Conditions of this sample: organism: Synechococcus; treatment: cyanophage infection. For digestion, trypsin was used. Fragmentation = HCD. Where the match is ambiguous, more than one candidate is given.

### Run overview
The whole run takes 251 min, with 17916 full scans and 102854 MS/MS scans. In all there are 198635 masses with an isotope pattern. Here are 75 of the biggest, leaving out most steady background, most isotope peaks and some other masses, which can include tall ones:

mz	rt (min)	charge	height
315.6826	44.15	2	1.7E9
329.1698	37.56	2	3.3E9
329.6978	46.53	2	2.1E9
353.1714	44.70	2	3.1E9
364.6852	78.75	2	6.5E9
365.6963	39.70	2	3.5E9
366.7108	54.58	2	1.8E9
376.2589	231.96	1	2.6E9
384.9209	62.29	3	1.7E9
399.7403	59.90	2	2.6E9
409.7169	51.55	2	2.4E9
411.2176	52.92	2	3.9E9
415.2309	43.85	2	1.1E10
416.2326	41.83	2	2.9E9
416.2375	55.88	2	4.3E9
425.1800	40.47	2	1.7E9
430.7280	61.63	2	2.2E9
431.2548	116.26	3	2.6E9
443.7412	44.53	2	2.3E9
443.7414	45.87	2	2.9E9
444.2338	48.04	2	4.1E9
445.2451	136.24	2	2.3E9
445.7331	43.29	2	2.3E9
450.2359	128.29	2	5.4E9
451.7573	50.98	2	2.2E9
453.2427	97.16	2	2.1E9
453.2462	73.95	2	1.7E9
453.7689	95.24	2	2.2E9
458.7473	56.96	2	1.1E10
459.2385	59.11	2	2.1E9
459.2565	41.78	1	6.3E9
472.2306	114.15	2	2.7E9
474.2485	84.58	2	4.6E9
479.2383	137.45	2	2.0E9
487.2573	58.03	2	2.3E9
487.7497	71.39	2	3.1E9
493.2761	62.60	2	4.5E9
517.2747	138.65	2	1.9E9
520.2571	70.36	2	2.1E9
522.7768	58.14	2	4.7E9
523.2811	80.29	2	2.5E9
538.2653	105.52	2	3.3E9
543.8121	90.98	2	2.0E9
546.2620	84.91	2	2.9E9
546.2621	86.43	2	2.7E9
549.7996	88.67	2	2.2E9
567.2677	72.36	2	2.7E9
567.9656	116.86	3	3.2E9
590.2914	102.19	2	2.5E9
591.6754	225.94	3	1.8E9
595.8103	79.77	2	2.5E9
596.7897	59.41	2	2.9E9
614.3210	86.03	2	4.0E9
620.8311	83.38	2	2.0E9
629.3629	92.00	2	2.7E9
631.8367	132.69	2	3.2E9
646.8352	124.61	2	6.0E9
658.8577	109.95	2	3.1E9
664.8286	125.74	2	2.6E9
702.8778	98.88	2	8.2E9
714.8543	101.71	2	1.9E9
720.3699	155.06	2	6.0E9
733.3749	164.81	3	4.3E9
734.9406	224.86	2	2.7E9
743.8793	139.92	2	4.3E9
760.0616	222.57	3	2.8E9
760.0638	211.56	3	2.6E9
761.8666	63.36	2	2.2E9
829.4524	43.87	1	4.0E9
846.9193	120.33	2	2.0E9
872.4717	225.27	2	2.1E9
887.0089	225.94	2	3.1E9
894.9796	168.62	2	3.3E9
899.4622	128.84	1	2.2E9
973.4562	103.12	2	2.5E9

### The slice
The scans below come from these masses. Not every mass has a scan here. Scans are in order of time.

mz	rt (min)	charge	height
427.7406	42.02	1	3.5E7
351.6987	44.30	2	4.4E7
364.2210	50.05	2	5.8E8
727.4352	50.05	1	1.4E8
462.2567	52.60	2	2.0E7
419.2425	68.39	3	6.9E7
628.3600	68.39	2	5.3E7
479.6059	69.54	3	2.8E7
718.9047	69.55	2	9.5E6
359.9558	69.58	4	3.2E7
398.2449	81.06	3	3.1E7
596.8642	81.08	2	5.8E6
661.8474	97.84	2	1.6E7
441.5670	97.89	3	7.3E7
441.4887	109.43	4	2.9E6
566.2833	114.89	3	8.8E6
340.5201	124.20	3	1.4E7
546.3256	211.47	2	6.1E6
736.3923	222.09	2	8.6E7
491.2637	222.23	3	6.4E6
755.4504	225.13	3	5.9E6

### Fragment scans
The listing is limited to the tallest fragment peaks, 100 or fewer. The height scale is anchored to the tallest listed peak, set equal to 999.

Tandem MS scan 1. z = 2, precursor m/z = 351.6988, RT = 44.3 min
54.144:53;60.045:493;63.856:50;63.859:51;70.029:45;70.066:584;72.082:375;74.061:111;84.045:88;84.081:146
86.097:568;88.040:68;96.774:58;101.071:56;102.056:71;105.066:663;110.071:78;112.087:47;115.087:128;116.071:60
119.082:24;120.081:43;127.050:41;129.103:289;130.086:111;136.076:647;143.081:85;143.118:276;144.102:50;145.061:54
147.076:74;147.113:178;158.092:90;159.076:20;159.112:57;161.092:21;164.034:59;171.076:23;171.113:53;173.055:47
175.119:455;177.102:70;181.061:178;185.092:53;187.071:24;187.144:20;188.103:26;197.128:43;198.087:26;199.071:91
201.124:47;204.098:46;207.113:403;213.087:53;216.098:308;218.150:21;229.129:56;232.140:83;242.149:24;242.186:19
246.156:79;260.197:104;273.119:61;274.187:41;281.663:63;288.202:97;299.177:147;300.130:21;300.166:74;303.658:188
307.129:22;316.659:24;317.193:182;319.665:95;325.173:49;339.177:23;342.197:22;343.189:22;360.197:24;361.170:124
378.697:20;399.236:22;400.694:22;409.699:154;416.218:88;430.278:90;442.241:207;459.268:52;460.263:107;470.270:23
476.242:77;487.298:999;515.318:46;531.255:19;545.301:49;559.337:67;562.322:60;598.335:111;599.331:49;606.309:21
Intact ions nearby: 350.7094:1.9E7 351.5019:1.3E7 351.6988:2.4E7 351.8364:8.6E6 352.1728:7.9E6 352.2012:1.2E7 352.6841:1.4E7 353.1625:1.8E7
Fragment annotation: 175.12 (y1) | 246.16 (y2) | 317.19 (y3) | 430.28 (y4) | 487.30 (y5) | 216.10 (b2) | 273.12 (b3) | 158.09 (y1-NH3) | 229.13 (y2-NH3) | 300.17 (y3-NH3) | 470.27 (y5-NH3) | 598.34 (y6-NH3) | 198.09 (b2-H2O) | 199.07 (b2-NH3) | 60.05 (a1) | 188.10 (a2) | 343.19 (precursor-NH3 2+) | 242.15 (internal-GLA) | 84.05 (Imm-Q-NH3) | 86.10 (Imm-L/I) | 101.07 (Imm-Q) | 112.09 (Imm-R-NH3)
Call: SQGLAAR
Est. probability: 80%

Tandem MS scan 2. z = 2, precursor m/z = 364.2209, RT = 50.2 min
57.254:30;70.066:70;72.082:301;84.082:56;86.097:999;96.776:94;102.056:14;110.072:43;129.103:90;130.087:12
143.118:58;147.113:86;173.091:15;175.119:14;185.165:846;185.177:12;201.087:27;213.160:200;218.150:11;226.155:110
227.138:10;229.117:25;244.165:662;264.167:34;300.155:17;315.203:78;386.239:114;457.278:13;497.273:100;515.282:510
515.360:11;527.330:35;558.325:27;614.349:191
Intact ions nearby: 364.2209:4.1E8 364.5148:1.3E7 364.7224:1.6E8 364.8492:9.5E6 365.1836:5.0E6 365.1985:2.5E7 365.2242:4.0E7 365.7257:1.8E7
Fragment annotation: 147.11 (y1) | 244.17 (y2) | 315.20 (y3) | 386.24 (y4) | 515.28 (y5) | 614.35 (y6) | 213.16 (b2) | 129.10 (y1-H2O) | 130.09 (y1-NH3) | 226.16 (y2-H2O) | 227.14 (y2-NH3) | 497.27 (y5-H2O) | 185.17 (a2) | 173.09 (internal-EA-CO) | 201.09 (internal-EA) | 229.12 (internal-VE) | 300.16 (internal-VEA) | 70.07 (Imm-P) | 72.08 (Imm-V) | 84.08 (Imm-K-NH3) | 86.10 (Imm-L/I) | 102.06 (Imm-E)
Call: LVEAAPK
Est. probability: 99%

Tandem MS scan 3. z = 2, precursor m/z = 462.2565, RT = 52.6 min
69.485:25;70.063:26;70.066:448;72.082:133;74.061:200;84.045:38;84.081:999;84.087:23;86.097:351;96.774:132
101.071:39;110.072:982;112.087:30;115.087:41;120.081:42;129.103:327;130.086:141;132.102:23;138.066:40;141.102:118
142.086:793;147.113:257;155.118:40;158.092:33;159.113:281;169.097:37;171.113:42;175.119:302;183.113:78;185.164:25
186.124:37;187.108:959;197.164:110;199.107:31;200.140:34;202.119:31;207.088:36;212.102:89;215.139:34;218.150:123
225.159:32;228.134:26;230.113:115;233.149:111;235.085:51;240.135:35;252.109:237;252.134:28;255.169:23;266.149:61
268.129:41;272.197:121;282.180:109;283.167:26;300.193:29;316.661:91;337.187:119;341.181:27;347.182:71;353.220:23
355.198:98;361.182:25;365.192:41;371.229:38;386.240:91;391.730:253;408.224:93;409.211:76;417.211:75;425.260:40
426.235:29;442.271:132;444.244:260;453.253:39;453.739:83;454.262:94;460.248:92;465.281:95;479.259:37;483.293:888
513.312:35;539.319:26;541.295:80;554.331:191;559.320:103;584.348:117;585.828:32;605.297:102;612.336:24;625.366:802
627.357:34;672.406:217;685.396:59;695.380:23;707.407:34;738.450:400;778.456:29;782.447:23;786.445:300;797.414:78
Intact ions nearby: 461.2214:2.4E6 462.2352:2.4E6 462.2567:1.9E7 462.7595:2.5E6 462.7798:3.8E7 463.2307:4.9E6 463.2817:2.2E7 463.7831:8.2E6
Fragment annotation: 175.12 (y1) | 361.18 (y3) | 460.25 (y4) | 559.32 (y5) | 672.41 (y6) | 786.45 (y7) | 252.11 (b2) | 365.19 (b3) | 158.09 (y1-NH3) | 235.09 (b2-NH3) | 347.18 (b3-H2O) | 453.25 (precursor-H2O 2+) | 453.74 (precursor-NH3 2+) | 72.08 (Imm-V) | 84.05 (Imm-E-H2O) | 86.10 (Imm-L/I) | 110.07 (Imm-H) | 112.09 (Imm-R-NH3)
Call: HNLVVGER
Est. probability: 90%

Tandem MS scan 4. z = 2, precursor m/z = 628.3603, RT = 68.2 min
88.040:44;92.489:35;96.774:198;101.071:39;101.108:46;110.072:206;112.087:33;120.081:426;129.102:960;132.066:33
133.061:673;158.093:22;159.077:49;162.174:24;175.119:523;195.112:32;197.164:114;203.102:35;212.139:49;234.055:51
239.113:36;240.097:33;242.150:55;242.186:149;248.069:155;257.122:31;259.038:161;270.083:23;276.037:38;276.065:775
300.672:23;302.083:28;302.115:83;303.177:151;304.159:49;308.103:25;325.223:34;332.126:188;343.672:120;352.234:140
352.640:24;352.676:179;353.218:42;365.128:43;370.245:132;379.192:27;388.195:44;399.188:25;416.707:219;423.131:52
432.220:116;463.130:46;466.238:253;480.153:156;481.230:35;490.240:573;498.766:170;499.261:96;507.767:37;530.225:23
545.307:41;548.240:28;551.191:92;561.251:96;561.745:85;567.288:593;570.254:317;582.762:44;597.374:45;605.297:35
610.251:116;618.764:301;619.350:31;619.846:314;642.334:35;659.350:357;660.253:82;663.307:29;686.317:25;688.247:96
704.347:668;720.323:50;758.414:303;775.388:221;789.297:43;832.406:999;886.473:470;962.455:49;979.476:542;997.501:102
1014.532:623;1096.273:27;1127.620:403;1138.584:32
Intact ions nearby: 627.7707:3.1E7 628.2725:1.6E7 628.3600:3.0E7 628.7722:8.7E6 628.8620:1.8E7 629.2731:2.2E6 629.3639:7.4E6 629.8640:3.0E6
Fragment annotation: 175.12 (y1) | 304.16 (y2) | 432.22 (y3) | 545.31 (y4) | 659.35 (y5) | 758.41 (y6) | 886.47 (y7) | 1014.53 (y8) | 507.77 (y8 2+) | 1127.62 (y9) | 242.19 (b2) | 370.25 (b3) | 597.37 (b5) | 158.09 (y1-NH3) | 997.50 (y8-NH3) | 498.77 (y8-H2O 2+) | 499.26 (y8-NH3 2+) | 352.23 (b3-H2O) | 353.22 (b3-NH3) | 101.11 (a1) | 619.35 (precursor-H2O 2+) | 619.85 (precursor-NH3 2+) | 101.07 (Imm-Q) | 112.09 (Imm-R-NH3)
Call: KLQQVNLQER
Est. probability: 99%

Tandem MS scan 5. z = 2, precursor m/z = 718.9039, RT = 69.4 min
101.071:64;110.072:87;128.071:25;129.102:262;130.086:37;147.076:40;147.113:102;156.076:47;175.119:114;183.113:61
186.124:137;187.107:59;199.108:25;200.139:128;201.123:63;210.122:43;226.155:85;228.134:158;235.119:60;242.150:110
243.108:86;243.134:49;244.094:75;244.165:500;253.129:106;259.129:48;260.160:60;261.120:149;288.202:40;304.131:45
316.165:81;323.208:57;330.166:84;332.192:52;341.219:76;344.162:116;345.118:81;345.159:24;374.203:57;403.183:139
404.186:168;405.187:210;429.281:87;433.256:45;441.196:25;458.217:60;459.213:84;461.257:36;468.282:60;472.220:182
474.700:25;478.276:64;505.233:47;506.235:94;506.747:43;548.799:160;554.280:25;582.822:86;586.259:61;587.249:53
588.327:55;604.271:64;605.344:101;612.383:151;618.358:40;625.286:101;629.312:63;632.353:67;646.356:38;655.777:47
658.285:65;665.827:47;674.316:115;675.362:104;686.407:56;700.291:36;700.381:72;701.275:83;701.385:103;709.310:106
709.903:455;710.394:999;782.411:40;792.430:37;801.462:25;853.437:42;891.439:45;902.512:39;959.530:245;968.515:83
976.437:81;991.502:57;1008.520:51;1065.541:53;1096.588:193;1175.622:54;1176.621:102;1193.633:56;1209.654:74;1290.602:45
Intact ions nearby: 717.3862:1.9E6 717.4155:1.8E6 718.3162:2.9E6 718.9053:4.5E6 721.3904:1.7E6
Fragment annotation: 147.11 (y1) | 244.17 (y2) | 429.28 (y4) | 801.46 (y7) | 902.51 (y8) | 959.53 (y9) | 1096.59 (y10) | 548.80 (y10 2+) | 605.34 (y11 2+) | 228.13 (b2) | 341.22 (b3) | 478.28 (b4) | 1008.52 (b9) | 1065.54 (b10) | 1193.63 (b11) | 129.10 (y1-H2O) | 130.09 (y1-NH3) | 226.16 (y2-H2O) | 646.36 (y12-NH3 2+) | 210.12 (b2-H2O) | 323.21 (b3-H2O) | 891.44 (b8-H2O) | 991.50 (b9-NH3) | 1175.62 (b11-H2O) | 1176.62 (b11-NH3) | 588.33 (b11-H2O 2+) | 101.07 (a1) | 200.14 (a2) | 709.90 (precursor-H2O 2+) | 710.39 (precursor-NH3 2+) | 186.12 (internal-GK) | 110.07 (Imm-H)
Call: QVIHGTSWVGKPK
Est. probability: 99%

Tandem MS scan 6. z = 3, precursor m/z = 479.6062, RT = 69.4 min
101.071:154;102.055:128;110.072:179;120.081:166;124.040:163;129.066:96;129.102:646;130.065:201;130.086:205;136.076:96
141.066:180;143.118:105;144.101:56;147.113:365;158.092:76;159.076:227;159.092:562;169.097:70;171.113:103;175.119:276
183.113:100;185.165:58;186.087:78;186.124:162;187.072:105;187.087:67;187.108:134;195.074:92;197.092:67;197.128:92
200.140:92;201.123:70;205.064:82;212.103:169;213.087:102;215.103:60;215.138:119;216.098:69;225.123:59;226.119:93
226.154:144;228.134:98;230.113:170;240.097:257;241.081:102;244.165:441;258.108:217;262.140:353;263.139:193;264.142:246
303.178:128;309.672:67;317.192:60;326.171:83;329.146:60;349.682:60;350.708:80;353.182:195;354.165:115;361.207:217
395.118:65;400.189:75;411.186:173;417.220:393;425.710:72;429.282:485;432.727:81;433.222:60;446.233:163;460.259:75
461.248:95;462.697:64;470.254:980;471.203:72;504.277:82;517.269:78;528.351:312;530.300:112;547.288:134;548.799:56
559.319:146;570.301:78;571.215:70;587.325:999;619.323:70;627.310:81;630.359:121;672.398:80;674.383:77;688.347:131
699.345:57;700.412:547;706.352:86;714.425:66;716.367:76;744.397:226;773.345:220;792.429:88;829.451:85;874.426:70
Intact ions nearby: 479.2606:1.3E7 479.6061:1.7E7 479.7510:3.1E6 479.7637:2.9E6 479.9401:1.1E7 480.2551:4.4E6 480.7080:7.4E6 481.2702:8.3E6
Same neutral mass as scan 5, at another charge and at about the same time. Shared peaks include scan 5's b2, y1, y2, y4 and y10 2+.
Fragment annotation: 147.11 (y1) | 244.17 (y2) | 429.28 (y4) | 528.35 (y5) | 714.43 (y6) | 548.80 (y10 2+) | 228.13 (b2) | 129.10 (y1-H2O) | 130.09 (y1-NH3) | 226.15 (y2-H2O) | 461.25 (b4-NH3) | 619.32 (b6-NH3) | 309.67 (b6-H2O 2+) | 706.35 (b7-NH3) | 353.18 (b7-H2O 2+) | 446.23 (b8-H2O 2+) | 101.07 (a1) | 200.14 (a2) | 110.07 (Imm-H) | 159.09 (Imm-W)
Call: QVIHGTSWVGKPK
Est. probability: 99%

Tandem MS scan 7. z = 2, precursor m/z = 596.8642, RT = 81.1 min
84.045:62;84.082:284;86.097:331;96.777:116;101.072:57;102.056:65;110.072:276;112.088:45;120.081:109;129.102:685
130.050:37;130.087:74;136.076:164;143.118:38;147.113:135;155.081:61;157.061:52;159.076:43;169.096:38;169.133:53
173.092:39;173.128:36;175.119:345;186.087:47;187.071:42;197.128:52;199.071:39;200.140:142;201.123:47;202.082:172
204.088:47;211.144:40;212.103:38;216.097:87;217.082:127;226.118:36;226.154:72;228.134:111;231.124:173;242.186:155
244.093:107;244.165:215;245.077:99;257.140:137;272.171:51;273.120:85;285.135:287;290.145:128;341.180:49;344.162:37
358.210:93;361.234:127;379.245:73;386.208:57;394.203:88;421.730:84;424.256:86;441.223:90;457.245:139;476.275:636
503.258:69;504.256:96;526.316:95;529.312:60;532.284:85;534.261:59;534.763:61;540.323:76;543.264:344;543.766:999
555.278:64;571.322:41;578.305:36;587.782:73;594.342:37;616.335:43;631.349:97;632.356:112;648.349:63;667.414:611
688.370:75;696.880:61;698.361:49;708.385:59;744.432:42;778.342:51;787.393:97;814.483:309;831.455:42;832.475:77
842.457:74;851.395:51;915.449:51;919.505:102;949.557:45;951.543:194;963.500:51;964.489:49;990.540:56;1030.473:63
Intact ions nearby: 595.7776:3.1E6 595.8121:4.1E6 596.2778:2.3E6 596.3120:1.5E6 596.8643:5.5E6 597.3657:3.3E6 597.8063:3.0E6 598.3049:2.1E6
Fragment annotation: 147.11 (y1) | 244.17 (y2) | 358.21 (y3) | 667.41 (y6) | 814.48 (y7) | 951.54 (y8) | 476.28 (y8 2+) | 540.32 (y9 2+) | 242.19 (b2) | 379.25 (b3) | 526.32 (b4) | 949.56 (b8) | 129.10 (y1-H2O) | 130.09 (y1-NH3) | 226.15 (y2-H2O) | 341.18 (y3-NH3) | 361.23 (b3-H2O) | 424.26 (internal-PLVN) | 84.08 (Imm-K-NH3) | 86.10 (Imm-L/I) | 110.07 (Imm-H) | 120.08 (Imm-F)
Call: LKHFPLVNPK
Est. probability: 99%

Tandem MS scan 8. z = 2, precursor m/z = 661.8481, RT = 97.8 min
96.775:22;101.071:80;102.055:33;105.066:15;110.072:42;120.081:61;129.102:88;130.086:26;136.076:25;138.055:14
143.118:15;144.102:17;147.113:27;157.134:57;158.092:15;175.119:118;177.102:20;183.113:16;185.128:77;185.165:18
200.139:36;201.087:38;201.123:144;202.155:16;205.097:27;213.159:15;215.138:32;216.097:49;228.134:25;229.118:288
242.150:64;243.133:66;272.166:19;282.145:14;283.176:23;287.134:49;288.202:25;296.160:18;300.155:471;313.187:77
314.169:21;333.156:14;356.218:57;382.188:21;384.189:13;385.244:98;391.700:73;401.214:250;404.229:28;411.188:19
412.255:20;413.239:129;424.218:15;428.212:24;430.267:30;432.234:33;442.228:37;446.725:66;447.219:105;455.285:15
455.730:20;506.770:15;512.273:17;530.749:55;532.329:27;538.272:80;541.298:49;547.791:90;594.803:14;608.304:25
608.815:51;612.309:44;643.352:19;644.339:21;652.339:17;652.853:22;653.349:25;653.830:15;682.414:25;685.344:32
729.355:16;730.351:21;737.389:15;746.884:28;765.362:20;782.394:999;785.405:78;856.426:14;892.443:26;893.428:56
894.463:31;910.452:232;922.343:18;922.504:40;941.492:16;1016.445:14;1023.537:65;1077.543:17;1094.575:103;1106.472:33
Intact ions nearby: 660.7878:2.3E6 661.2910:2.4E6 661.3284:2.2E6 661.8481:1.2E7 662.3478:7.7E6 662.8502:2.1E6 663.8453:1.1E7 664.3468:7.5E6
Fragment annotation: 175.12 (y1) | 401.21 (y3) | 538.27 (y4) | 685.34 (y5) | 782.39 (y6) | 391.70 (y6 2+) | 910.45 (y7) | 455.73 (y7 2+) | 1023.54 (y8) | 512.27 (y8 2+) | 1094.58 (y9) | 547.79 (y9 2+) | 612.31 (y10 2+) | 229.12 (b2) | 300.16 (b3) | 413.24 (b4) | 541.30 (b5) | 158.09 (y1-NH3) | 287.13 (y2-NH3) | 384.19 (y3-NH3) | 765.36 (y6-NH3) | 892.44 (y7-H2O) | 893.43 (y7-NH3) | 446.73 (y7-H2O 2+) | 447.22 (y7-NH3 2+) | 1077.54 (y9-NH3) | 282.15 (b3-H2O) | 201.12 (a2) | 385.24 (a4) | 157.13 (internal-AL-CO) | 185.13 (internal-AL) | 201.09 (internal-EA) | 242.15 (internal-LQ) | 296.16 (internal-EAL-H2O) | 313.19 (internal-ALQ) | 314.17 (internal-EAL) | 382.19 (internal-PFH) | 442.23 (internal-EALQ) | 101.07 (Imm-Q) | 102.06 (Imm-E) | 110.07 (Imm-H) | 120.08 (Imm-F)
Call: VEALQPFHPER
Est. probability: 99%

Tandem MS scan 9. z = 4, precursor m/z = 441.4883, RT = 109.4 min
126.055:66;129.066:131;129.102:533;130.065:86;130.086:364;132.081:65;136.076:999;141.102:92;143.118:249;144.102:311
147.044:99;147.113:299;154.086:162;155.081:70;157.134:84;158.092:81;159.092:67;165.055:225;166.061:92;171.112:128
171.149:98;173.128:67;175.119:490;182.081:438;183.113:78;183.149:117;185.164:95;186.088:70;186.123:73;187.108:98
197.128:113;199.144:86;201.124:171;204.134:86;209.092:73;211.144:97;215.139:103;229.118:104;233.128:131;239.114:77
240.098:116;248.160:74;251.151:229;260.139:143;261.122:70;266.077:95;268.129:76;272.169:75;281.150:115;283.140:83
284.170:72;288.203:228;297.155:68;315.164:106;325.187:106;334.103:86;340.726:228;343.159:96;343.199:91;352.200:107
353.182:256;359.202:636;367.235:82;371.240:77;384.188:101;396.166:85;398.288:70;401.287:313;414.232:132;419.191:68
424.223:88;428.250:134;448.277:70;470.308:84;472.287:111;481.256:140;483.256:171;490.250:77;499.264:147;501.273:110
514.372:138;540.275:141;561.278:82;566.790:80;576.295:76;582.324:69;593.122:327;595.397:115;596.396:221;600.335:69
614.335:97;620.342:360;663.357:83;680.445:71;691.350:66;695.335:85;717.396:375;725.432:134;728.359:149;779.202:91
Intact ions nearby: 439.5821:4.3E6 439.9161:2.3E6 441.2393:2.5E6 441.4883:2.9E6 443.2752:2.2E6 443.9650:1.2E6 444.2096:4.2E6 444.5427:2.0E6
Fragment annotation: 147.11 (y1) | 284.17 (y2) | 663.36 (y5) | 540.28 (y9 2+) | 251.15 (b2) | 352.20 (b3) | 499.26 (b4) | 129.10 (y1-H2O) | 130.09 (y1-NH3) | 566.79 (y10-H2O 2+) | 481.26 (b4-H2O)
Call: IHTFIATSDIHLEHK selected as M+1
Est. probability: 35%
Other possibilities: IHTFLATSDIHLEHK selected as M+1 - 35%

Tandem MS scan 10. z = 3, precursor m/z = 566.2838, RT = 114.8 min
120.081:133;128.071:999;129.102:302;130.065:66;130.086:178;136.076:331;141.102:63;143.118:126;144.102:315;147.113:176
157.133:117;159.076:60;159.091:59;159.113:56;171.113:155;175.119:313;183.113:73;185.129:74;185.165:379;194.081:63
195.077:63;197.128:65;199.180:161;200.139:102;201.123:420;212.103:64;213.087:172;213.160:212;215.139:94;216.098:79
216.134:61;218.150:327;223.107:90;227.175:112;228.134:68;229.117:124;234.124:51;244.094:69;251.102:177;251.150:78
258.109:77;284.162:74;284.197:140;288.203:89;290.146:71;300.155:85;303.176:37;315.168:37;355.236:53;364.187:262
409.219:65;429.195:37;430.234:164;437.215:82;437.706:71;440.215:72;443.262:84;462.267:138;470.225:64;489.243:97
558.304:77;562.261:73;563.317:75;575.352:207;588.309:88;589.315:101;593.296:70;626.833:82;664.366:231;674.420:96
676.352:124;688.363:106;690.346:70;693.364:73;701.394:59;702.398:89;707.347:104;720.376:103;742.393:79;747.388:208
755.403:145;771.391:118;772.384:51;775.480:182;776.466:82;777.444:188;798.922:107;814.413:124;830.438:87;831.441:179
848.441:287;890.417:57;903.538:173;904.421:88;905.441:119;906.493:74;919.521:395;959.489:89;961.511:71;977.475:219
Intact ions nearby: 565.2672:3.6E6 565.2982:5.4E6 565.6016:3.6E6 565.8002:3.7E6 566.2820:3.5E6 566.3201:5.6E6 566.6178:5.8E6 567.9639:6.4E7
Fragment annotation: 147.11 (y1) | 218.15 (y2) | 430.23 (y4) | 593.30 (y5) | 977.48 (y8) | 489.24 (y8 2+) | 707.35 (y12 2+) | 284.16 (b2) | 470.23 (b4) | 720.38 (b6) | 409.22 (b7 2+) | 129.10 (y1-H2O) | 130.09 (y1-NH3) | 200.14 (y2-H2O) | 201.12 (y2-NH3) | 315.17 (y3-H2O) | 136.08 (Imm-Y) | 159.09 (Imm-W)
Call: PK[+58.0055]ADIHPTWYPDAK
Est. probability: 70%

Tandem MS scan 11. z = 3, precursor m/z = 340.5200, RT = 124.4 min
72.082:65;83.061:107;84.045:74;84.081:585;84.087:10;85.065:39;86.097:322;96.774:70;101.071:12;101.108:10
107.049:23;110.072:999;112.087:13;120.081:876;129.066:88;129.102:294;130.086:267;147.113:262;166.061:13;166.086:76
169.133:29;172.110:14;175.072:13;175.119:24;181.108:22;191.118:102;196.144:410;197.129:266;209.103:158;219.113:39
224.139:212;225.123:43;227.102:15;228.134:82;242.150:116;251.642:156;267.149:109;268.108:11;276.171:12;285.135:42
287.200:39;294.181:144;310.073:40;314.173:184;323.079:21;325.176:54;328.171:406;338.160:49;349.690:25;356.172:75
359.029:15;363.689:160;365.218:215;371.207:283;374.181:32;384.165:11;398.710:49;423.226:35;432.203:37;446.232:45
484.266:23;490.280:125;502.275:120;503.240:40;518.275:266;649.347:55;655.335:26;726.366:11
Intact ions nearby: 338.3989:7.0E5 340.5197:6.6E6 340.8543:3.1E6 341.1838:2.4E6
Fragment annotation: nothing assigned
Call: no confident match

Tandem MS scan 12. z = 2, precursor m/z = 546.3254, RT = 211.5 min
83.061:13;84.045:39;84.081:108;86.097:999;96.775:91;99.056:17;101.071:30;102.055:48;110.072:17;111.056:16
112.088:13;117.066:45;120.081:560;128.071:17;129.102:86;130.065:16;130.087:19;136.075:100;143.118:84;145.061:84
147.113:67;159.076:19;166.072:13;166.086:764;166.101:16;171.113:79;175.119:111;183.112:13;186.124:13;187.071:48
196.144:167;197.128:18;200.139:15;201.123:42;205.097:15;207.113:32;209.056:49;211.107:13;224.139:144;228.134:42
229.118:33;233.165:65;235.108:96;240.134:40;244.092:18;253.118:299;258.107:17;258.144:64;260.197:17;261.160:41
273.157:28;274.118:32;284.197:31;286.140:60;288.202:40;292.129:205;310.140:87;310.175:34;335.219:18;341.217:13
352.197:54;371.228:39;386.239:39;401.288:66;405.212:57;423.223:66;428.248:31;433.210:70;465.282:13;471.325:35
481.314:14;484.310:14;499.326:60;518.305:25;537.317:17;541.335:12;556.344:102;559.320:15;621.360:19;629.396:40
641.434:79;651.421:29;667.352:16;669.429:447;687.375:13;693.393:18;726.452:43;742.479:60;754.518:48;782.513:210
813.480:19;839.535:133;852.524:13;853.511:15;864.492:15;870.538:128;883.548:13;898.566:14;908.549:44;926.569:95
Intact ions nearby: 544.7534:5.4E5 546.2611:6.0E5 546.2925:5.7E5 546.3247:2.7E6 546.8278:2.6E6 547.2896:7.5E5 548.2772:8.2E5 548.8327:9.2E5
Fragment annotation: 166.09 (y1) | 253.12 (y2) | 310.14 (y3) | 423.22 (y4) | 186.12 (b2) | 273.16 (b3) | 386.24 (b4) | 499.33 (b5) | 556.34 (b6) | 669.43 (b7) | 335.22 (b7 2+) | 782.51 (b8) | 839.54 (b9) | 926.57 (b10) | 235.11 (y2-H2O) | 292.13 (y3-H2O) | 405.21 (y4-H2O) | 481.31 (b5-H2O) | 651.42 (b7-H2O) | 908.55 (b10-H2O) | 471.33 (a5) | 641.43 (a7) | 754.52 (a8) | 898.57 (a10) | 537.32 (precursor-H2O 2+) | 117.07 (internal-GS-CO) | 143.12 (internal-LG-CO) | 145.06 (internal-GS) | 171.11 (internal-LG) | 183.11 (internal-SL-H2O) | 201.12 (internal-SL) | 240.13 (internal-GSL-H2O) | 258.14 (internal-GSL) | 284.20 (internal-LLG) | 341.22 (internal-GIIG) | 371.23 (internal-GSLL) | 84.08 (Imm-K-NH3) | 86.10 (Imm-L/I) | 120.08 (Imm-F)
Call: KGSLLGIIGSF
Est. probability: 99%

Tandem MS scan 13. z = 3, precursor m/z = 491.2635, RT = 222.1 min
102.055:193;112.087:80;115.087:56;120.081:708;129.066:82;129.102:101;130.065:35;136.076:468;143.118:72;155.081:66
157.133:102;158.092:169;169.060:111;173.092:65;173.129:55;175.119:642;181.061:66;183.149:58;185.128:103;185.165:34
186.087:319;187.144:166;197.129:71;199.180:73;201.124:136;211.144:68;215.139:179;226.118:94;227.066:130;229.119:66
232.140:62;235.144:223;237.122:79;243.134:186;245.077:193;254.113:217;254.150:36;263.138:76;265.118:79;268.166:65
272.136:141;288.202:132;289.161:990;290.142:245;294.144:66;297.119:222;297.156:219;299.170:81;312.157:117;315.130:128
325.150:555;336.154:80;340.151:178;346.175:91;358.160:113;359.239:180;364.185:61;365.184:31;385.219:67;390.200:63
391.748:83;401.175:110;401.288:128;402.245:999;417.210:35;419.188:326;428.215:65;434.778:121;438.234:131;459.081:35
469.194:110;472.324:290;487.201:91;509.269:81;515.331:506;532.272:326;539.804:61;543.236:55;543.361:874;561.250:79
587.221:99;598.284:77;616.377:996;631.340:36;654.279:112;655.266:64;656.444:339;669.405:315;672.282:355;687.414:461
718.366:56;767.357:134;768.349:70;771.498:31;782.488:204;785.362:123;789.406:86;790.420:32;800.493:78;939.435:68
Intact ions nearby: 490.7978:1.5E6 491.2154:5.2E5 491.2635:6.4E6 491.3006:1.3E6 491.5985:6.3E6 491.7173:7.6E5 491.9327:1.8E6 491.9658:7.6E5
Fragment annotation: 175.12 (y1) | 232.14 (y2) | 289.16 (y3) | 402.25 (y4) | 515.33 (y5) | 616.38 (y6) | 687.41 (y7) | 800.49 (y8) | 245.08 (b2) | 358.16 (b3) | 487.20 (b4) | 672.28 (b6) | 785.36 (b7) | 158.09 (y1-NH3) | 272.14 (y3-NH3) | 385.22 (y4-NH3) | 669.41 (y7-H2O) | 782.49 (y8-H2O) | 391.75 (y8-H2O 2+) | 227.07 (b2-H2O) | 340.15 (b3-H2O) | 469.19 (b4-H2O) | 654.28 (b6-H2O) | 767.36 (b7-H2O) | 939.44 (b9-H2O) | 102.06 (a1) | 155.08 (internal-AT-H2O) | 157.13 (internal-IA-CO) | 173.09 (internal-AT) | 185.13 (internal-IA) | 186.09 (internal-GQ) | 187.14 (internal-TL-CO) | 197.13 (internal-TL-H2O) | 201.12 (internal-DL-CO) | 215.14 (internal-TL) | 229.12 (internal-DL) | 243.13 (internal-LE) | 297.12 (internal-EGQ-H2O) | 299.17 (internal-GQI) | 315.13 (internal-EGQ) | 428.22 (internal-LEGQ) | 112.09 (Imm-R-NH3)
Call: EDLEGQIATLLGGR
Est. probability: 99%

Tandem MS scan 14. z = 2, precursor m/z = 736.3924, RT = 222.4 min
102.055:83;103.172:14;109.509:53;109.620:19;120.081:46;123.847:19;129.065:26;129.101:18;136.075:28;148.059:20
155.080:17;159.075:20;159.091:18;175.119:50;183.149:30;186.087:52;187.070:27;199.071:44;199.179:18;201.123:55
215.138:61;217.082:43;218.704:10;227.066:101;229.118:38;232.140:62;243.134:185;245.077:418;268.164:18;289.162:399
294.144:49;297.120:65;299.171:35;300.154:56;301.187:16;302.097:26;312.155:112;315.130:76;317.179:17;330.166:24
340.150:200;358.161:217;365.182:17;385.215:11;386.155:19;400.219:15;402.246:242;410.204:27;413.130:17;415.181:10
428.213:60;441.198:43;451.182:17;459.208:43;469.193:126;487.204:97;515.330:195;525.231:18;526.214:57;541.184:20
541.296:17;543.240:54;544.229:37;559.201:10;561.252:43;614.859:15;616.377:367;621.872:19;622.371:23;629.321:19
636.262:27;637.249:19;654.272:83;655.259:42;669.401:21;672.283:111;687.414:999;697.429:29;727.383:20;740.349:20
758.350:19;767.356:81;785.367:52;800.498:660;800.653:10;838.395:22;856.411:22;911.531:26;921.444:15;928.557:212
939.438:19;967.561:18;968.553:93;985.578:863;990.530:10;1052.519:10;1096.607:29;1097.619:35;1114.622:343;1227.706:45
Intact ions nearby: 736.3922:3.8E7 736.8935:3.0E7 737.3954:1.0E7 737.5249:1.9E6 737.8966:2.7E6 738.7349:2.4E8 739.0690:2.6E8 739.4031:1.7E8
The same neutral mass as scan 13, at another charge and at about the same time. The peaks in common include scan 13's y1, y2, y3, y4, y5, y6, y7 and y8.
Fragment annotation: 175.12 (y1) | 232.14 (y2) | 289.16 (y3) | 402.25 (y4) | 515.33 (y5) | 616.38 (y6) | 687.41 (y7) | 800.50 (y8) | 928.56 (y9) | 985.58 (y10) | 1114.62 (y11) | 1227.71 (y12) | 245.08 (b2) | 358.16 (b3) | 487.20 (b4) | 544.23 (b5) | 672.28 (b6) | 785.37 (b7) | 856.41 (b8) | 385.22 (y4-NH3) | 669.40 (y7-H2O) | 911.53 (y9-NH3) | 967.56 (y10-H2O) | 968.55 (y10-NH3) | 1096.61 (y11-H2O) | 227.07 (b2-H2O) | 340.15 (b3-H2O) | 469.19 (b4-H2O) | 526.21 (b5-H2O) | 654.27 (b6-H2O) | 655.26 (b6-NH3) | 767.36 (b7-H2O) | 838.40 (b8-H2O) | 939.44 (b9-H2O) | 1052.52 (b10-H2O) | 102.06 (a1) | 217.08 (a2) | 330.17 (a3) | 459.21 (a4) | 727.38 (precursor-H2O 2+) | 159.08 (internal-EG-CO) | 186.09 (internal-GQ) | 187.07 (internal-EG) | 201.12 (internal-DL-CO) | 215.14 (internal-TL) | 229.12 (internal-DL) | 243.13 (internal-LE) | 297.12 (internal-EGQ-H2O) | 299.17 (internal-GQI) | 300.15 (internal-LEG) | 315.13 (internal-EGQ) | 415.18 (internal-DLEG) | 428.21 (internal-LEGQ) | 1097.62 (y11-H2O M+1)
Call: EDLEGQIATLLGGR
Est. probability: 99%

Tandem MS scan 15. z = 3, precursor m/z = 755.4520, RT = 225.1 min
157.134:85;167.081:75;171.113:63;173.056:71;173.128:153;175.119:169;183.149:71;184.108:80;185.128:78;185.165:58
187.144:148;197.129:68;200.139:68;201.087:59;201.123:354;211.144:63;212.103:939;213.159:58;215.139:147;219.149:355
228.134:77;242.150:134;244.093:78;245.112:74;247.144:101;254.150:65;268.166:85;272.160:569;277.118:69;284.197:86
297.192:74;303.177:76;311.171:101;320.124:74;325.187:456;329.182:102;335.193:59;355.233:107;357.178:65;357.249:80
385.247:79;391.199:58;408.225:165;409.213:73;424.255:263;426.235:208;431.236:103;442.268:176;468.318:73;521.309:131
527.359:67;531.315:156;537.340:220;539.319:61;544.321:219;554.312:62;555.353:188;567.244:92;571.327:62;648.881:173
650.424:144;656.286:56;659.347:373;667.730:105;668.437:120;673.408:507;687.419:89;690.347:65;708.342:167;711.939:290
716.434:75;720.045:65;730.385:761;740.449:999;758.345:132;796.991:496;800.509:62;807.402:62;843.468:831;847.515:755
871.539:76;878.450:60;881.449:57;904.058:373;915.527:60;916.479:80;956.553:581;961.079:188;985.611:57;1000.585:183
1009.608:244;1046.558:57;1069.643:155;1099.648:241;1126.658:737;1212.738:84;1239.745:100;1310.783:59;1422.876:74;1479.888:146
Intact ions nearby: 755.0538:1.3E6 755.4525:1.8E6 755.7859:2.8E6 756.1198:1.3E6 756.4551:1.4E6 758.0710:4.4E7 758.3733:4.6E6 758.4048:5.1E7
Fragment annotation: 335.19 (y3) | 531.32 (y5) | 687.42 (y6) | 800.51 (y7) | 871.54 (y8) | 1000.59 (y9) | 1099.65 (y10) | 1212.74 (y11) | 1422.88 (y13) | 711.94 (y13 2+) | 1479.89 (y14) | 740.45 (y14 2+) | 796.99 (y15 2+) | 847.52 (y16 2+) | 904.06 (y17 2+) | 961.08 (y18 2+) | 1009.61 (y19 2+) | 673.41 (y19 3+) | 247.14 (b2) | 571.33 (b5) | 219.15 (a2) | 254.15 (internal-TIG-H2O) | 268.17 (internal-IGP) | 272.16 (internal-TIG) | 311.17 (internal-VPN) | 325.19 (internal-PNI) | 329.18 (internal-NIT) | 385.25 (internal-ITIG) | 424.26 (internal-VPNI) | 426.24 (internal-PNIT) | 442.27 (internal-NITI) | 539.32 (internal-PNITI)
Call: FVPNITIGPLIVEALRPVTSK
Est. probability: 99%

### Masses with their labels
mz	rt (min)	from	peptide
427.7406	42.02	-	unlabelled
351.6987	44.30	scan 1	SQGLAAR (uncertain)
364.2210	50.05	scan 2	LVEAAPK
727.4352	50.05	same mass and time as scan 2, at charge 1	LVEAAPK
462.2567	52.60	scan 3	HNLVVGER
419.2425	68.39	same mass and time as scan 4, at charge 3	KLQQVNLQER
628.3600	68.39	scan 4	KLQQVNLQER
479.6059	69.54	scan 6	QVIHGTSWVGKPK
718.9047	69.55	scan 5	QVIHGTSWVGKPK
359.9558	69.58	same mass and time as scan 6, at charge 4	QVIHGTSWVGKPK
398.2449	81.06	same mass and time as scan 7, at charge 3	LKHFPLVNPK
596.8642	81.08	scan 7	LKHFPLVNPK
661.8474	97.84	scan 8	VEALQPFHPER
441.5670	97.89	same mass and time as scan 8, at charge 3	VEALQPFHPER
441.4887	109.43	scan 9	IHTFIATSDIHLEHK selected as M+1 (only a guess)
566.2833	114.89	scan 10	PK[+58.0055]ADIHPTWYPDAK (uncertain)
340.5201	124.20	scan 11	unlabelled
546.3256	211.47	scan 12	KGSLLGIIGSF
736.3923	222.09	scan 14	EDLEGQIATLLGGR
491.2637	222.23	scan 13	EDLEGQIATLLGGR
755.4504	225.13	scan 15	FVPNITIGPLIVEALRPVTSK